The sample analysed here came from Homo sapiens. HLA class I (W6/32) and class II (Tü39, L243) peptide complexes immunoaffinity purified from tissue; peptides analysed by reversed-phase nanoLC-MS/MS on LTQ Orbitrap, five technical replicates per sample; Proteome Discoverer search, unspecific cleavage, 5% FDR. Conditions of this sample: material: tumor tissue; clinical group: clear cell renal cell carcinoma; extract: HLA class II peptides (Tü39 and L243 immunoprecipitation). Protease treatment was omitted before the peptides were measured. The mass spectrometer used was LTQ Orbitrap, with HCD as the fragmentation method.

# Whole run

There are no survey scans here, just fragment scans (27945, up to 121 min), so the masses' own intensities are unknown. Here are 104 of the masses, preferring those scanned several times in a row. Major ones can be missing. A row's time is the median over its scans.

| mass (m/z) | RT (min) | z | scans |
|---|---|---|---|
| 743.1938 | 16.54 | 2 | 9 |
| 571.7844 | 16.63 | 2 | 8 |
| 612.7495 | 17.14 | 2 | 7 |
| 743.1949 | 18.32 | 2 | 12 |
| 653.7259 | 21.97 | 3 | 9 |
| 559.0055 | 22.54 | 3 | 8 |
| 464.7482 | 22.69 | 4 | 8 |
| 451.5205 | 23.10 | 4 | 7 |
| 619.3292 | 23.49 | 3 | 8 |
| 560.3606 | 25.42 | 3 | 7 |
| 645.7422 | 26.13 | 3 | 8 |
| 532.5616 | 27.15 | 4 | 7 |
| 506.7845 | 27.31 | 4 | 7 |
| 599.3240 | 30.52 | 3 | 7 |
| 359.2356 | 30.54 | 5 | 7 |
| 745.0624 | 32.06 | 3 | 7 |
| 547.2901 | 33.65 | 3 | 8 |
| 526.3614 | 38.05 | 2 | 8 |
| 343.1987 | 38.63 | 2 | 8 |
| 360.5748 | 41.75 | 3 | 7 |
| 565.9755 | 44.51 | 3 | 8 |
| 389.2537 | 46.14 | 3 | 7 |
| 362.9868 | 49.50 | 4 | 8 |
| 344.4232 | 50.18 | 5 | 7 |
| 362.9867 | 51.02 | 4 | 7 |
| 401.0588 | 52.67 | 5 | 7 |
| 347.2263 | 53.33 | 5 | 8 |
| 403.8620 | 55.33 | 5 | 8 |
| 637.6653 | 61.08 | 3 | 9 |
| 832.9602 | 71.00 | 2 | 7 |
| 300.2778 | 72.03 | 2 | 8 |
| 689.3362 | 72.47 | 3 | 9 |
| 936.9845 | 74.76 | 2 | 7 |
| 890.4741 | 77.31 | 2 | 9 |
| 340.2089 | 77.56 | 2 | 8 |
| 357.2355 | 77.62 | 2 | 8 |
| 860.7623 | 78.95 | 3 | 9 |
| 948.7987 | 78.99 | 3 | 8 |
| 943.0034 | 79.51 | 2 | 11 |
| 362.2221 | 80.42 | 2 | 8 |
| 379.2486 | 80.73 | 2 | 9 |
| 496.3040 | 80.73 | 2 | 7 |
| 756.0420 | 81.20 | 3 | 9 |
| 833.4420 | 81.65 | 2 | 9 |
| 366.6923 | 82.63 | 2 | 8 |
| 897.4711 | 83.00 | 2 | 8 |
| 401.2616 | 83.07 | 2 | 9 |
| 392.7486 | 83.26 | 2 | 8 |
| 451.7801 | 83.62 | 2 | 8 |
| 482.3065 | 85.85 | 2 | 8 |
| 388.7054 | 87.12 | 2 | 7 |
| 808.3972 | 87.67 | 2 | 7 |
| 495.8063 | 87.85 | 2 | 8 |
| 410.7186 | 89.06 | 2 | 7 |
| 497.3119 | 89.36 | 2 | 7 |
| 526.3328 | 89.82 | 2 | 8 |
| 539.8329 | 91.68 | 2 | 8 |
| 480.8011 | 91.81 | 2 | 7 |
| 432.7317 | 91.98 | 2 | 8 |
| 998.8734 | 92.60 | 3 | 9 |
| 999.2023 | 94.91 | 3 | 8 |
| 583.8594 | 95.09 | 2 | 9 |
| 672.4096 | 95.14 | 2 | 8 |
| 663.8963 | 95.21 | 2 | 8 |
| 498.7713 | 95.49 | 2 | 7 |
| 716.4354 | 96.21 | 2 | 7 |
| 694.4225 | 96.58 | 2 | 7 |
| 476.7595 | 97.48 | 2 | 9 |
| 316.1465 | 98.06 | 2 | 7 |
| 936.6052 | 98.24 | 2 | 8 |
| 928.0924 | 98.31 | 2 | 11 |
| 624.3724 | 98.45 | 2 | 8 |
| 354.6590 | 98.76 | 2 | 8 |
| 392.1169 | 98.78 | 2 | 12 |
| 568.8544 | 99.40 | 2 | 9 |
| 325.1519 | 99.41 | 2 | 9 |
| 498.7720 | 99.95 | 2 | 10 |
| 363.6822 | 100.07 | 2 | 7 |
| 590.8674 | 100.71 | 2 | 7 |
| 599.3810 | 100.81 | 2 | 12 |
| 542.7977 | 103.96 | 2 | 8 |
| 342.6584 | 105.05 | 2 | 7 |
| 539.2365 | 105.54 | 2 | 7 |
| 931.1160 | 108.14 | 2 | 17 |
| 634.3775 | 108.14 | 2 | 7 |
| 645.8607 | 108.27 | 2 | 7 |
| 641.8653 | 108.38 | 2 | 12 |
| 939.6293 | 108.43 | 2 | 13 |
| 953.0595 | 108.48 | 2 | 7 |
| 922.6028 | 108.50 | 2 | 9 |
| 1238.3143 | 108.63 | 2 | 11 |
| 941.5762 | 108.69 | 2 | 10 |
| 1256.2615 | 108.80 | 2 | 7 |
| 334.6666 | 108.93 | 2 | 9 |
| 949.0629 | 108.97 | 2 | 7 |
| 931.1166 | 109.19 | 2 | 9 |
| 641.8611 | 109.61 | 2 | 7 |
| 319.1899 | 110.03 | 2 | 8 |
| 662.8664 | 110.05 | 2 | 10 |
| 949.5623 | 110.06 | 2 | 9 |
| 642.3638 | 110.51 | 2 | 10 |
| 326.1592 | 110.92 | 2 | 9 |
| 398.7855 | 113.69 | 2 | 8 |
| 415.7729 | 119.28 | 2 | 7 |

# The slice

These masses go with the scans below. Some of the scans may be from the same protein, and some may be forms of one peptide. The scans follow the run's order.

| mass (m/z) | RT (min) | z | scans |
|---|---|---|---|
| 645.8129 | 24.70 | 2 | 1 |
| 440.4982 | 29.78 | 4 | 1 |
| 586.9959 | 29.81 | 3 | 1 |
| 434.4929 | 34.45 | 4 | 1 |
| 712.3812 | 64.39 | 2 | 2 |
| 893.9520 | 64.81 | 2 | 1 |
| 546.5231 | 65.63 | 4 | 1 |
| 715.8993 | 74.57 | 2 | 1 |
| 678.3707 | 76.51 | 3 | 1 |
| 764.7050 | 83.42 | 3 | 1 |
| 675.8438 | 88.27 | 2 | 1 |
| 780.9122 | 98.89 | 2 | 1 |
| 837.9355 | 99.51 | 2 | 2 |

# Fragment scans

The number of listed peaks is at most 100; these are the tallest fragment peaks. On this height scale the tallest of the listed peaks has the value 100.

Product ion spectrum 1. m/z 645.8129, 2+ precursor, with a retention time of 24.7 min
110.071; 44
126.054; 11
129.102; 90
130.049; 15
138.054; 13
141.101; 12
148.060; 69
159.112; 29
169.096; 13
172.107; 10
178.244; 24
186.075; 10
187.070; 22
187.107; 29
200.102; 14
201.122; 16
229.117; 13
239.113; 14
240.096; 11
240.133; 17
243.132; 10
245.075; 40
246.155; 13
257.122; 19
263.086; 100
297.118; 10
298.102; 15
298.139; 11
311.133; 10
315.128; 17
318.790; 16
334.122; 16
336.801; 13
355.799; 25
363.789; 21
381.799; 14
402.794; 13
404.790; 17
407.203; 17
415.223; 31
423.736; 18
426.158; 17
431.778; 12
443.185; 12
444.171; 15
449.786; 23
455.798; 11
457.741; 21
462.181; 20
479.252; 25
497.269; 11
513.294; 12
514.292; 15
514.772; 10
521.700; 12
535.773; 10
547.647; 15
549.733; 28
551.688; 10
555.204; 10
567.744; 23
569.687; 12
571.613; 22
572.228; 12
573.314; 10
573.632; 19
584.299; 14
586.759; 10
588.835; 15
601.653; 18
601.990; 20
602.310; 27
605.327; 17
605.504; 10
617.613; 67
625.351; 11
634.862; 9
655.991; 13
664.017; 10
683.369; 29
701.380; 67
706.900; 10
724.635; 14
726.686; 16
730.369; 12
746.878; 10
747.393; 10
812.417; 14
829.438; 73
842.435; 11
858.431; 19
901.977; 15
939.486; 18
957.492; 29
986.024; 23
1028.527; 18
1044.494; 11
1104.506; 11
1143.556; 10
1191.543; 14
Matched peaks:
mz,ion
148.060,y1
263.086,y2
334.122,y3
462.181,y4
1104.506,y10
1191.543,y11
187.107,b2
602.310,b6
701.380,b7
829.438,b8
415.223,b8++
957.492,b9
479.252,b9++
1028.527,b10
514.772,b10++
1143.556,b11
130.049,y1-H2O
245.075,y2-H2O
444.171,y4-H2O
572.228,y5-H2O
169.096,b2-H2O
298.139,b3-H2O
584.299,b6-H2O
683.369,b7-H2O
812.417,b8-NH3
939.486,b9-H2O
159.112,a2
315.128,QAD internal
443.185,QQAD internal
Peptide matches:
1) VSEKGTVQQADE | 0.99
Protein: Large ribosomal subunit protein uL6 (RPL9, P32969)

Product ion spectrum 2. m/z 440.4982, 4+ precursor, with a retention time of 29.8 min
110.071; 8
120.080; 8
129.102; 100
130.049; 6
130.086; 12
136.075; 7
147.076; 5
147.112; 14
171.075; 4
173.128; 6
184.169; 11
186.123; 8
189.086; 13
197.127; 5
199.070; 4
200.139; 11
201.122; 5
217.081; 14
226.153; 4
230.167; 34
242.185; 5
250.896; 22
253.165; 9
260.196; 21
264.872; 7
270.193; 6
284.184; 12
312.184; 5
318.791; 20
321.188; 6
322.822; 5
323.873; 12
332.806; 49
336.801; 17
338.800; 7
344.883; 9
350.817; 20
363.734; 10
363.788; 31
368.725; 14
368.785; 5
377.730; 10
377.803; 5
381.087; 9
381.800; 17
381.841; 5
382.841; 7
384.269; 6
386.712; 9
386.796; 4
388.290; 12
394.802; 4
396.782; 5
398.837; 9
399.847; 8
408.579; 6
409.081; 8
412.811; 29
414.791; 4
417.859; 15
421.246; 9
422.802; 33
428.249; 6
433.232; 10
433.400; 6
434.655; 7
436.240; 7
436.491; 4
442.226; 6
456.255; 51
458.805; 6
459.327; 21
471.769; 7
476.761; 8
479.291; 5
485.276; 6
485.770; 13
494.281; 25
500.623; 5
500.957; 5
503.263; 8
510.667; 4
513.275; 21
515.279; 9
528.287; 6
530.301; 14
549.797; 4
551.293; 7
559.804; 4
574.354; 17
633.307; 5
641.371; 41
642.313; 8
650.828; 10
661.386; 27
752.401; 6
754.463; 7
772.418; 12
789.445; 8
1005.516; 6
Matched peaks:
mz,ion
147.112,y1
260.196,y2
388.290,y3
459.327,y4
230.167,y4++
574.354,y5
661.386,y6
789.445,y7
1005.516,y9
503.263,y9++
559.804,y10++
270.193,b2
456.255,b4
513.275,b5
641.371,b6
321.188,b6++
377.730,b7++
421.246,b8++
485.770,b9++
549.797,b10++
650.828,b12++
129.102,y1-H2O
130.086,y1-NH3
242.185,y2-H2O
772.418,y7-NH3
386.712,y7-NH3++
551.293,y10-NH3++
253.165,b2-NH3
312.184,b6-H2O++
368.725,b7-H2O++
476.761,b9-H2O++
642.313,b12-NH3++
436.240,prec-NH3++++
428.249,DAKL internal
436.491,prec-NH3++++ 13C
Peptide matches:
1) IRADGKISEQSDAKLK | 0.99
Protein: ATP synthase F(1) complex subunit alpha, mitochondrial (ATP5F1A, P25705)

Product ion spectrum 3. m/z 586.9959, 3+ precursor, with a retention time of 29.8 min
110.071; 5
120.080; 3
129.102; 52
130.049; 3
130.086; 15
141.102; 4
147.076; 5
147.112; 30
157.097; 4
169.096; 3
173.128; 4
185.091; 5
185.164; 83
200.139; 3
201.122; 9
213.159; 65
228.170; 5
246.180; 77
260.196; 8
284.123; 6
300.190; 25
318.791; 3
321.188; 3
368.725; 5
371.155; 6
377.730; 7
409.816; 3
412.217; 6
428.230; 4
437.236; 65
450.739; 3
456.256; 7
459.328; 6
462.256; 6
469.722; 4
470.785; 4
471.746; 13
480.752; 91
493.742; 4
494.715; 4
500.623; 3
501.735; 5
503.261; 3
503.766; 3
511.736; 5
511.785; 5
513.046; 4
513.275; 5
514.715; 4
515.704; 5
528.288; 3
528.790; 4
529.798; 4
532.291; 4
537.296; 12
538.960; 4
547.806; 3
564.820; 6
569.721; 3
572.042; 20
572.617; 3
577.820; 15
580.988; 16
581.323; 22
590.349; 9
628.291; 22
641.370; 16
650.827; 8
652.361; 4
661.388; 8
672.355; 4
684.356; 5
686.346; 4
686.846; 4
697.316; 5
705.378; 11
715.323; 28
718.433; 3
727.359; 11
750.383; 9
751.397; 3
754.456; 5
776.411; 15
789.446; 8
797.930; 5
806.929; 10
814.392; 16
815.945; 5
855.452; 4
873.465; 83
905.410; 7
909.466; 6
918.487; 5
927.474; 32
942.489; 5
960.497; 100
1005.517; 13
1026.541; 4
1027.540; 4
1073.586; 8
The same neutral mass as scan 2, at another charge and at about the same time. Shared peaks include scan 2's b12++, y1, y2, y4, y6, y7, y9 and y9++.
Matched peaks:
mz,ion
147.112,y1
260.196,y2
459.328,y4
661.388,y6
789.446,y7
918.487,y8
1005.517,y9
503.261,y9++
652.361,y12++
456.256,b4
513.275,b5
641.370,b6
321.188,b6++
754.456,b7
377.730,b7++
650.827,b12++
686.346,b13++
750.383,b14++
806.929,b15++
129.102,y1-H2O
130.086,y1-NH3
450.739,y8-H2O++
368.725,b7-H2O++
797.930,b15-H2O++
580.988,prec-H2O+++
581.323,prec-NH3+++
503.766,y9++ 13C
686.846,b13++ 13C
Peptide matches:
1) IRADGKISEQSDAKLK | 0.99
Protein: ATP synthase F(1) complex subunit alpha, mitochondrial (ATP5F1A, P25705)

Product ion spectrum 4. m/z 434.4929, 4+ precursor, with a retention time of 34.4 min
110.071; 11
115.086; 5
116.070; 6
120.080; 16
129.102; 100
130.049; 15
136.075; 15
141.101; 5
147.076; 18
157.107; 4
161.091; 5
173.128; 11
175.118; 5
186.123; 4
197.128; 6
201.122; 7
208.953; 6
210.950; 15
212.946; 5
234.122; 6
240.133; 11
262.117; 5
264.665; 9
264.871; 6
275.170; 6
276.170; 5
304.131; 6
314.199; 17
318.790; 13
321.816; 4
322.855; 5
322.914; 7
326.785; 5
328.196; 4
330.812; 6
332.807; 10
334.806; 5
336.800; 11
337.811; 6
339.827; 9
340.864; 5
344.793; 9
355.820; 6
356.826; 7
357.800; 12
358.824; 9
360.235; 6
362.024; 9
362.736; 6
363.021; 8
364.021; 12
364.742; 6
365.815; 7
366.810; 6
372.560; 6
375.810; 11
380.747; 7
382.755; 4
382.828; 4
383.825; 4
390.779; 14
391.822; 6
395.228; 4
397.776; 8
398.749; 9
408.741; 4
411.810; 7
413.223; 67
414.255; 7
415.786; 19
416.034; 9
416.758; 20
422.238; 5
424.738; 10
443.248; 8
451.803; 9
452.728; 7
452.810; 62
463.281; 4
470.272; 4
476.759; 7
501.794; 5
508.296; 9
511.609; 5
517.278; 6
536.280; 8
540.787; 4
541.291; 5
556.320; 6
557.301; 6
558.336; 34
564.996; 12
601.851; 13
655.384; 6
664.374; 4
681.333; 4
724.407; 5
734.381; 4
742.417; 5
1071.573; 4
Matched peaks:
mz,ion
147.076,y1
275.170,y2
422.238,y3
536.280,y4
664.374,y5
540.787,y9++
517.278,y13+++
186.123,b2
556.320,b5
655.384,b6
328.196,b6++
742.417,b7
1071.573,b10
130.049,y1-NH3
724.407,b7-H2O
120.080,imm(F)
541.291,y9++ 13C
Peptide matches:
1) GKDRVVSLSEKNFKQ | 0.90
Protein: Calsequestrin-2 (CASQ2, O14958)

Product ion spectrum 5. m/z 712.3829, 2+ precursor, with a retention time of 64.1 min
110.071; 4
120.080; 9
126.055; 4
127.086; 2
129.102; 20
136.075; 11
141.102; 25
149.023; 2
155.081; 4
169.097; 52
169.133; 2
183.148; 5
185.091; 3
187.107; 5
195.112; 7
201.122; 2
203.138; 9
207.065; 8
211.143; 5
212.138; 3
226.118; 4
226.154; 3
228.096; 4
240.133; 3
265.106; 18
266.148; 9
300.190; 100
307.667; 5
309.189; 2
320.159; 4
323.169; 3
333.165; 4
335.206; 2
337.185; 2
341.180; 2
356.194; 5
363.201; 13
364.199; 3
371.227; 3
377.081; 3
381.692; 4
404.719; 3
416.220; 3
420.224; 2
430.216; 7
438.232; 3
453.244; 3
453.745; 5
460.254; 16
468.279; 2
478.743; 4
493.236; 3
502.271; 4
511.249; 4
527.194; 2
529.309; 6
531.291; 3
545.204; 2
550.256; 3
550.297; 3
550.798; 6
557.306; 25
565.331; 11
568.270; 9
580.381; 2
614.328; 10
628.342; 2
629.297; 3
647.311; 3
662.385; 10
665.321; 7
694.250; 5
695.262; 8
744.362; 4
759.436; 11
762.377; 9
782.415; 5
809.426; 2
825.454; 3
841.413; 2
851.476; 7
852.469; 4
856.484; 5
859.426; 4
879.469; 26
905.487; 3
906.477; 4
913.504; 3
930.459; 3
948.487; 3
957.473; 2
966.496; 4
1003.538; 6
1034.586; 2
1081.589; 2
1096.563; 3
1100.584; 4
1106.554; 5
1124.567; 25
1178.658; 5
Matched peaks:
mz,ion
203.138,y2
300.190,y3
371.227,y4
468.279,y5
565.331,y6
662.385,y7
759.436,y8
856.484,y9
913.504,y10
1081.589,y12
1178.658,y13
511.249,b6
568.270,b7
665.321,b8
762.377,b9
859.426,b10
1124.567,b13
228.096,b3-H2O
493.236,b6-H2O
550.256,b7-H2O
647.311,b8-H2O
744.362,b9-H2O
841.413,b10-H2O
1106.554,b13-H2O
226.118,PAG internal
240.133,APA internal
266.148,PPA internal
323.169,PPAG internal
337.185,PAPA internal
363.201,PPPA internal
420.224,PPAGP internal
460.254,PPPPA internal
531.291,PPPAPA internal
557.306,PPPPPA internal
Peptide matches:
1) ASSPPAGPPPPPAPAL | 0.99
Protein: Mitochondrial import receptor subunit TOM40 homolog (TOMM40, O96008)

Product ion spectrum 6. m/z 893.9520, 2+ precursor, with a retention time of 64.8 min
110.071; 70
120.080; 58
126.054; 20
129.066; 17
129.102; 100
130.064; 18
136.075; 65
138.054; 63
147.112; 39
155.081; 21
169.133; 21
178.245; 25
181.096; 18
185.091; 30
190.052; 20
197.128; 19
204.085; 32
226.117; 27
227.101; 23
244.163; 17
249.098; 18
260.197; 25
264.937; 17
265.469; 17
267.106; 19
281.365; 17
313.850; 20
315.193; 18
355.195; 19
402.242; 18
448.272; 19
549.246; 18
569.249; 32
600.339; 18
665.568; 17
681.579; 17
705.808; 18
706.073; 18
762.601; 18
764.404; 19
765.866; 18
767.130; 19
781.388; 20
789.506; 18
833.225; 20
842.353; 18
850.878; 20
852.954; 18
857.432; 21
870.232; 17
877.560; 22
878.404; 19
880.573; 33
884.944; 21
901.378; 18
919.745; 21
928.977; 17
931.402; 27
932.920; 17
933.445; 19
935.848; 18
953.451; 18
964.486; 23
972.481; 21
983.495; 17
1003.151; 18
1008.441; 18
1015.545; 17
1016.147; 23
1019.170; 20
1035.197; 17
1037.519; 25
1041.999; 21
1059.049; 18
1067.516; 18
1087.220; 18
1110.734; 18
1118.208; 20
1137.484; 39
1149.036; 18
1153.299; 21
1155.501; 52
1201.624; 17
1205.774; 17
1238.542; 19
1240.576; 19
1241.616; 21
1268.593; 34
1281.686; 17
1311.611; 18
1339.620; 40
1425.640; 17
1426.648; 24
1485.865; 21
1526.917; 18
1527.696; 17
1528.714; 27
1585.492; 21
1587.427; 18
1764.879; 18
Matched peaks:
mz,ion
147.112,y1
260.197,y2
448.272,y4
1155.501,b10
1268.593,b11
1339.620,b12
1426.648,b13
1527.696,b14
129.102,y1-H2O
781.388,y14-NH3++
1137.484,b10-H2O
569.249,b10-H2O++
181.096,a2
884.944,prec-H2O++
120.080,imm(F)
Peptide matches:
1) [-17.0265]-QPPEFRNESSLASTLK | 0.90
Protein: Vacuolar ATPase assembly integral membrane protein VMA21 (VMA21, Q3ZAQ7)

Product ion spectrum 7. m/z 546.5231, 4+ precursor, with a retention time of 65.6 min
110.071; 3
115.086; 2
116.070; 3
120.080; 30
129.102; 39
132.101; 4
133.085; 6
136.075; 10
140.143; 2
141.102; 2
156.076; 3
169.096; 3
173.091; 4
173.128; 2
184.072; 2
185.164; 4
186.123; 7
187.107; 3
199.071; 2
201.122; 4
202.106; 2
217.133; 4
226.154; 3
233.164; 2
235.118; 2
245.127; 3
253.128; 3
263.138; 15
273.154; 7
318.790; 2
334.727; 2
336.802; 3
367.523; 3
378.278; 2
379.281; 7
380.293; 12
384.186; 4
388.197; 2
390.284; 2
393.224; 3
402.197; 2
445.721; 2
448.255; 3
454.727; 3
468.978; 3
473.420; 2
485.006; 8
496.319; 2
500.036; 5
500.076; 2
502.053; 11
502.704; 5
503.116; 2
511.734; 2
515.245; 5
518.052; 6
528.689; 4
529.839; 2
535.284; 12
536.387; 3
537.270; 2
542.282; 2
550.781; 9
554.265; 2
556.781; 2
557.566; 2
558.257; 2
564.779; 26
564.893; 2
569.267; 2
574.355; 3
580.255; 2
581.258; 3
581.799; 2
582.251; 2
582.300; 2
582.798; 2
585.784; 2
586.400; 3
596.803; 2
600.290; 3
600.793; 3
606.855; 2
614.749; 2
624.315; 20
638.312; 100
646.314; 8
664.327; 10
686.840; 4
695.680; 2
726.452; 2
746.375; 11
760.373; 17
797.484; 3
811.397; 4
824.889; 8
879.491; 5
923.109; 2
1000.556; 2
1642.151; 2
Matched peaks:
mz,ion
263.138,y2
448.255,y4
535.284,y5
664.327,y6
811.397,y7
454.727,y8++
515.245,b8++
564.779,b9++
638.312,b10++
686.840,b11++
760.373,b12++
824.889,b13++
245.127,y2-H2O
646.314,y6-H2O
445.721,y8-H2O++
169.096,SV-H2O internal
186.123,GK internal
187.107,SV internal
226.154,KP internal
273.154,SGK internal
402.197,ESGK internal
120.080,imm(F)
Peptide matches:
1) WGREERQSVFPFESGKPF | 0.90
Protein: Galectin-3 (LGALS3, P17931)

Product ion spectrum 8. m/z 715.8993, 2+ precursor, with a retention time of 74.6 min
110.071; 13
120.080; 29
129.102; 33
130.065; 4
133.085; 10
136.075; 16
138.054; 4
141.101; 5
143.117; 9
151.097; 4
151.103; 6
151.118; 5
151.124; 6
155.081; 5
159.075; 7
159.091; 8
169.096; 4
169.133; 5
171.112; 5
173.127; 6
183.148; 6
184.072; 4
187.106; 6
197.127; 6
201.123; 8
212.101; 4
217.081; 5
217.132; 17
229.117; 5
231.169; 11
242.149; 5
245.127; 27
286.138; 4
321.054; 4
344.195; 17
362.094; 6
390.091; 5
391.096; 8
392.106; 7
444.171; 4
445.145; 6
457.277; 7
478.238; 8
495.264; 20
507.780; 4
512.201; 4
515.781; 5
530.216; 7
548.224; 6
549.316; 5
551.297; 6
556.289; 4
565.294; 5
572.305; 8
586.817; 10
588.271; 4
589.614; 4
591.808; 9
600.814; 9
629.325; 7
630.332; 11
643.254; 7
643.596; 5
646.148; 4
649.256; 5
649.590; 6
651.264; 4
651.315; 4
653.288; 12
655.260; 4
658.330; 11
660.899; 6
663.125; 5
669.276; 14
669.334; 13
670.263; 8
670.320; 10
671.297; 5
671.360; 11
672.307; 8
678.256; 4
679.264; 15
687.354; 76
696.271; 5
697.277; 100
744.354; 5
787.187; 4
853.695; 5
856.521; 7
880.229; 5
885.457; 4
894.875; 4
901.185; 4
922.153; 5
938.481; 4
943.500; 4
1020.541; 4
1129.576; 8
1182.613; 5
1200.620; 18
Matched peaks:
mz,ion
231.169,y2
245.127,b2
344.195,b3
457.277,b4
572.305,b5
1129.576,b11
565.294,b11++
1200.620,b12
600.814,b12++
556.289,b11-H2O++
1182.613,b12-H2O
591.808,b12-H2O++
217.132,a2
120.080,imm(F)
Peptide matches:
1) PFVLDKDGVSAAVI | 0.90
Protein: Phosphopentomutase (PGM2, Q96G03)

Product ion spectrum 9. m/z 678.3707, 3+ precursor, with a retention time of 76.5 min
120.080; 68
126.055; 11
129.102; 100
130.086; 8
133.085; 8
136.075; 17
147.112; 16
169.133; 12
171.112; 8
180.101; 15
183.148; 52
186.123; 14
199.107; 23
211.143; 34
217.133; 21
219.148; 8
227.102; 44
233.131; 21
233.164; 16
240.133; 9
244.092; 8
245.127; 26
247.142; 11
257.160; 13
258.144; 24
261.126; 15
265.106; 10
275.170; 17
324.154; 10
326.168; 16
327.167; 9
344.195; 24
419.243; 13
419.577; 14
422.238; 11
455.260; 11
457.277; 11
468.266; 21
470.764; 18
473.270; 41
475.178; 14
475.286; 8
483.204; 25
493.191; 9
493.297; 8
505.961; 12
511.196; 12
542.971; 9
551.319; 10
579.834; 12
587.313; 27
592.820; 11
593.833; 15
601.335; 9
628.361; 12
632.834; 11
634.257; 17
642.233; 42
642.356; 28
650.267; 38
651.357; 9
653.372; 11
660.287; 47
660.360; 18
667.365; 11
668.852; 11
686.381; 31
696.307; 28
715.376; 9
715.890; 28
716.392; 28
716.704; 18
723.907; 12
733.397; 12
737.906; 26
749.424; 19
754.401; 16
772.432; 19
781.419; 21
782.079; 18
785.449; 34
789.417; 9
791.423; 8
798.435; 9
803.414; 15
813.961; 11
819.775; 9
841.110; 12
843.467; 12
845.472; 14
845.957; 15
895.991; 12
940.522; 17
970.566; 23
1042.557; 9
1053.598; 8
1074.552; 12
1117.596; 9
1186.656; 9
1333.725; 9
Matched peaks:
mz,ion
147.112,y1
275.170,y2
473.270,y4
587.313,y5
686.381,y6
785.449,y7
457.277,y8++
970.566,y9
1117.596,y10
632.834,y11++
737.906,y13++
781.419,y14++
845.472,y15++
895.991,y16++
129.102,y1-H2O
130.086,y1-NH3
257.160,y2-H2O
258.144,y2-NH3
180.101,y3-NH3++
455.260,y4-H2O
1053.598,y10-CH4SO
749.424,y14-CH4SO++
715.376,b13-NH3++
327.167,PTQ internal
120.080,imm(F)
Peptide matches:
1) QNTKSPLFM[+15.9949]GKVVNPTQK | 0.90
Protein: Alpha-1-antitrypsin (SERPINA1, P01009)

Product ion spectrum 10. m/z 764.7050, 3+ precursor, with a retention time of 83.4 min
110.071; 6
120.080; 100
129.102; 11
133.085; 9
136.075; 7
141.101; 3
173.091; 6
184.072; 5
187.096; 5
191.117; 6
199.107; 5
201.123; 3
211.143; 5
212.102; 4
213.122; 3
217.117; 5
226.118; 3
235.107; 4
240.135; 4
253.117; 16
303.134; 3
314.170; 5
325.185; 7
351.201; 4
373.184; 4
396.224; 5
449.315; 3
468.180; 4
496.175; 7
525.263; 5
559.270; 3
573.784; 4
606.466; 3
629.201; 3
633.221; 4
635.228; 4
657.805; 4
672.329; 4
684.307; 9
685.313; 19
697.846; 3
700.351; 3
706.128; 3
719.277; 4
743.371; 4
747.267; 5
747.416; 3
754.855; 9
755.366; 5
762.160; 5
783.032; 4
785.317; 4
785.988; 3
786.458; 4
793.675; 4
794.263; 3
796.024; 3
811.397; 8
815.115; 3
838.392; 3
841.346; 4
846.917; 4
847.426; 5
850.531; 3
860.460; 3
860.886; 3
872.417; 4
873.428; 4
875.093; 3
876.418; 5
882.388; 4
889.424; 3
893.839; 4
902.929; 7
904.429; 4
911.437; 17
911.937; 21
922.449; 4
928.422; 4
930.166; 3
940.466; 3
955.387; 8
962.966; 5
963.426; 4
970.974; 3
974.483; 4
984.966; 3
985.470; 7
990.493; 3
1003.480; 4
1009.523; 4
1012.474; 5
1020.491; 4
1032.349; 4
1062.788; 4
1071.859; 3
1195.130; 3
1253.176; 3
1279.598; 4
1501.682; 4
Matched peaks:
mz,ion
253.117,y2
496.175,b4
841.346,b7
955.387,b8
754.855,b13++
811.397,b14++
846.917,b15++
911.437,b16++
984.966,b17++
1020.491,b18++
235.107,y2-H2O
1279.598,b11-H2O
902.929,b16-NH3++
468.180,a4
314.170,LAE internal
325.185,PNL internal
396.224,PNLA internal
525.263,PNLAE internal
672.329,PNLAEF internal
110.071,imm(H)
120.080,imm(F)
847.426,b15++ 13C
911.937,b16++ 13C
985.470,b17++ 13C
Peptide matches:
1) DQDHPTFNKITPNLAEFAFS | 0.99
Protein: Alpha-1-antitrypsin (SERPINA1, P01009)

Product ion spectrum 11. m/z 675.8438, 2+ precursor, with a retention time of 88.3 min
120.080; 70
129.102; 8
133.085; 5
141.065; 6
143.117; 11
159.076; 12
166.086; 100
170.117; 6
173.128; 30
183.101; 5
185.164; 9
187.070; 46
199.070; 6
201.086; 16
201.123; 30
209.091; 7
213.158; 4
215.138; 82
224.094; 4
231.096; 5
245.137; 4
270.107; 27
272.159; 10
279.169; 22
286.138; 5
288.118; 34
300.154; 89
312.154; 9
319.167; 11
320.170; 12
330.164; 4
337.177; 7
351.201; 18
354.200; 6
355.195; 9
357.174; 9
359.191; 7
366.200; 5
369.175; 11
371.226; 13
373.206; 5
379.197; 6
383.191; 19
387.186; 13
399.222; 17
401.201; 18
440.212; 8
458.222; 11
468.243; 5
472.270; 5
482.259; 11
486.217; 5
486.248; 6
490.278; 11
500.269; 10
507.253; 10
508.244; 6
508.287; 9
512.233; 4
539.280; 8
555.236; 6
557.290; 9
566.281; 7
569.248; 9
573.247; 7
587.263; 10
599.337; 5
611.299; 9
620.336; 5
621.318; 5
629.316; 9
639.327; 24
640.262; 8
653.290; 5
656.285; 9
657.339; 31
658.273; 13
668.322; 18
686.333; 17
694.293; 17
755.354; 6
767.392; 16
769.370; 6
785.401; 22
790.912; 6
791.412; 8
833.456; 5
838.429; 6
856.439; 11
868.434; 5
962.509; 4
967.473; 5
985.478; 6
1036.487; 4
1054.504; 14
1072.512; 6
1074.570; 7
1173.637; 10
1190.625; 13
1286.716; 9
Matched peaks:
mz,ion
166.086,y1
279.169,y2
366.200,y3
566.281,y5
187.070,b2
300.154,b3
399.222,b4
500.269,b5
629.316,b6
686.333,b7
785.401,b8
856.439,b9
985.478,b10
1072.512,b11
482.259,b5-H2O
611.299,b6-H2O
668.322,b7-H2O
767.392,b8-H2O
838.429,b9-H2O
967.473,b10-H2O
1054.504,b11-H2O
159.076,a2
272.159,a3
371.226,a4
270.107,TEG-H2O internal
286.138,EGV internal
288.118,TEG internal
312.154,VTE-H2O internal
330.164,VTE internal
357.174,EGVA internal
387.186,VTEG internal
401.201,AESL internal
120.080,imm(F)
Peptide matches:
1) GELVTEGVAESLF | 0.99
Protein: HLA class II histocompatibility antigen, DP alpha 1 chain (HLA-DPA1, P20036)

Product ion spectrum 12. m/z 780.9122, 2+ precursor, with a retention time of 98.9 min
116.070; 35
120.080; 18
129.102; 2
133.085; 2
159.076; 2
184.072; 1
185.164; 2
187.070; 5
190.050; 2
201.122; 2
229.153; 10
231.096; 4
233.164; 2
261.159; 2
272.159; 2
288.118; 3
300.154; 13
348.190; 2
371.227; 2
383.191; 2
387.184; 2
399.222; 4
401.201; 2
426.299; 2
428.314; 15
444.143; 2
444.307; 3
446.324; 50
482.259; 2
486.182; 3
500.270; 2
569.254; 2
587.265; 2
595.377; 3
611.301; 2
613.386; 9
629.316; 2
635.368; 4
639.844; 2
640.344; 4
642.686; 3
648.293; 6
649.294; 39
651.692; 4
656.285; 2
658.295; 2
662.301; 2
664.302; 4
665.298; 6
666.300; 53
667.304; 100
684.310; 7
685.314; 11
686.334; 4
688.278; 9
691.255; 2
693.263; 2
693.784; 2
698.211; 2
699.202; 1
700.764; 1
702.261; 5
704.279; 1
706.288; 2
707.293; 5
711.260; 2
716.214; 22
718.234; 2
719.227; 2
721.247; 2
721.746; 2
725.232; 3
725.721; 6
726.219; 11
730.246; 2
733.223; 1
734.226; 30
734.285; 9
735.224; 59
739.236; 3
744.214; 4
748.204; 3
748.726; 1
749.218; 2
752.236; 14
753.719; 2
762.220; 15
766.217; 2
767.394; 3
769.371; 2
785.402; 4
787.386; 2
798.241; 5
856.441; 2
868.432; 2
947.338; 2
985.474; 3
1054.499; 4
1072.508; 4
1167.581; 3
Compared with scan 11, the neutral mass is about 210.14 Da heavier. Recurring here: that scan's b4, b5, b6, b7, b8, b9, b10 and b11.
Matched peaks:
mz,ion
116.070,y1
229.153,y2
187.070,b2
300.154,b3
399.222,b4
500.270,b5
629.316,b6
686.334,b7
785.402,b8
856.441,b9
985.474,b10
1072.508,b11
482.259,b5-H2O
611.301,b6-H2O
767.394,b8-H2O
1054.499,b11-H2O
1167.581,b12-H2O
159.076,a2
272.159,a3
371.227,a4
120.080,imm(F)
Peptide matches:
1) GELVTEGVAESLFLP | 0.99
Protein: HLA class II histocompatibility antigen, DP alpha 1 chain (HLA-DPA1, P20036)

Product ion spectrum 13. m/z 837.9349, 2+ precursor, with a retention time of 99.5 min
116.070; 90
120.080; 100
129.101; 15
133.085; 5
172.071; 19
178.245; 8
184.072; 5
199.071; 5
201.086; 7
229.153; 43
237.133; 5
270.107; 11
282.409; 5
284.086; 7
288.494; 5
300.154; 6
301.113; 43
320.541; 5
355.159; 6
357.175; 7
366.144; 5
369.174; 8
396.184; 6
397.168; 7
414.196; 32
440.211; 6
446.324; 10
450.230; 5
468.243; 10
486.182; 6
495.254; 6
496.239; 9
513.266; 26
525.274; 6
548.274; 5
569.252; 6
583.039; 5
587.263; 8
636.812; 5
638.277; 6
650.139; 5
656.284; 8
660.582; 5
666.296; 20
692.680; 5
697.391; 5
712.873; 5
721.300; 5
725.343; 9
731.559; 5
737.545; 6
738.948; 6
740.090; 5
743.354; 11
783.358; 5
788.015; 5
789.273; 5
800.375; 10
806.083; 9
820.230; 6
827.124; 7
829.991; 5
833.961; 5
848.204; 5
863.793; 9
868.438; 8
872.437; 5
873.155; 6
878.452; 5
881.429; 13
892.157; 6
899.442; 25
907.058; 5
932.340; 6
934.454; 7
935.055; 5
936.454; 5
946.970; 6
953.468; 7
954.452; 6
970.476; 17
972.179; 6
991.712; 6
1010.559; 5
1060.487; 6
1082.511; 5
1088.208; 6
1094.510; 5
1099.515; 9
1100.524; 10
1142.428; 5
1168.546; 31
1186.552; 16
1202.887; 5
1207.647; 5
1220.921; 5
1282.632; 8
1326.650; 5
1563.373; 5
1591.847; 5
Relative to scan 12, this peptide measures about 114.05 Da heavier. The peaks in common include that scan's y1 and y2. Shifted by that mass: scan 12's b2 to 301.113 (b3 here), b3 to 414.196 (b4 here), b4 to 513.266 (b5 here), b6 to 743.354 (b7 here), b7 to 800.375 (b8 here).
Matched peaks:
mz,ion
116.070,y1
229.153,y2
172.071,b2
301.113,b3
414.196,b4
513.266,b5
743.354,b7
800.375,b8
899.442,b9
970.476,b10
1099.515,b11
1186.552,b12
284.086,b3-NH3
396.184,b4-H2O
397.168,b4-NH3
495.254,b5-H2O
496.239,b5-NH3
725.343,b7-H2O
881.429,b9-H2O
1168.546,b12-H2O
201.086,AE internal
300.154,GEL internal
357.175,EGVA internal
120.080,imm(F)
1100.524,b11 13C
Peptide matches:
1) NGELVTEGVAESLFLP | 0.99
Protein: HLA class II histocompatibility antigen, DP alpha 1 chain (HLA-DPA1, P20036)

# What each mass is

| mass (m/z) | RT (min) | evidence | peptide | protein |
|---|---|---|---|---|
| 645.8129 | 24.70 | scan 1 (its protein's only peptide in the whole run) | VSEKGTVQQADE | RPL9 (rests on one peptide) |
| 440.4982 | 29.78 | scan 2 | IRADGKISEQSDAKLK | ATP5F1A |
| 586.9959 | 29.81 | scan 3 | IRADGKISEQSDAKLK | ATP5F1A |
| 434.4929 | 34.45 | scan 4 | GKDRVVSLSEKNFKQ | CASQ2 |
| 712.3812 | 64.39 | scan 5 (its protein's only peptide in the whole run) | ASSPPAGPPPPPAPAL | TOMM40 (rests on one peptide) |
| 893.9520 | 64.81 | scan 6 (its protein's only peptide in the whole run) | [-17.0265]-QPPEFRNESSLASTLK | VMA21 (rests on one peptide) |
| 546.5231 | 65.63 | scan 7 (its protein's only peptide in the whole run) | WGREERQSVFPFESGKPF | LGALS3 (rests on one peptide) |
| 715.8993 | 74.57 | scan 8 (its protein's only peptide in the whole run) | PFVLDKDGVSAAVI | PGM2 (rests on one peptide) |
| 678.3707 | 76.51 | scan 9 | QNTKSPLFM[+15.9949]GKVVNPTQK | SERPINA1 |
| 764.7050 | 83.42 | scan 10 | DQDHPTFNKITPNLAEFAFS | SERPINA1 |
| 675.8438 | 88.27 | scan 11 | GELVTEGVAESLF | HLA-DPA1 |
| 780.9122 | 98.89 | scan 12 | GELVTEGVAESLFLP | HLA-DPA1 |
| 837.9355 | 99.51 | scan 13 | NGELVTEGVAESLFLP | HLA-DPA1 |

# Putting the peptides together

- Scans 9 and 10: 2 peptides of Alpha-1-antitrypsin (SERPINA1, P01009). These scans cover residues 41-60 and 401-418 of its 418 residues.
- Scans 11, 12 and 13: 3 peptides of HLA class II histocompatibility antigen, DP alpha 1 chain (HLA-DPA1, P20036). These scans cover residues 155-170 of its 260 residues.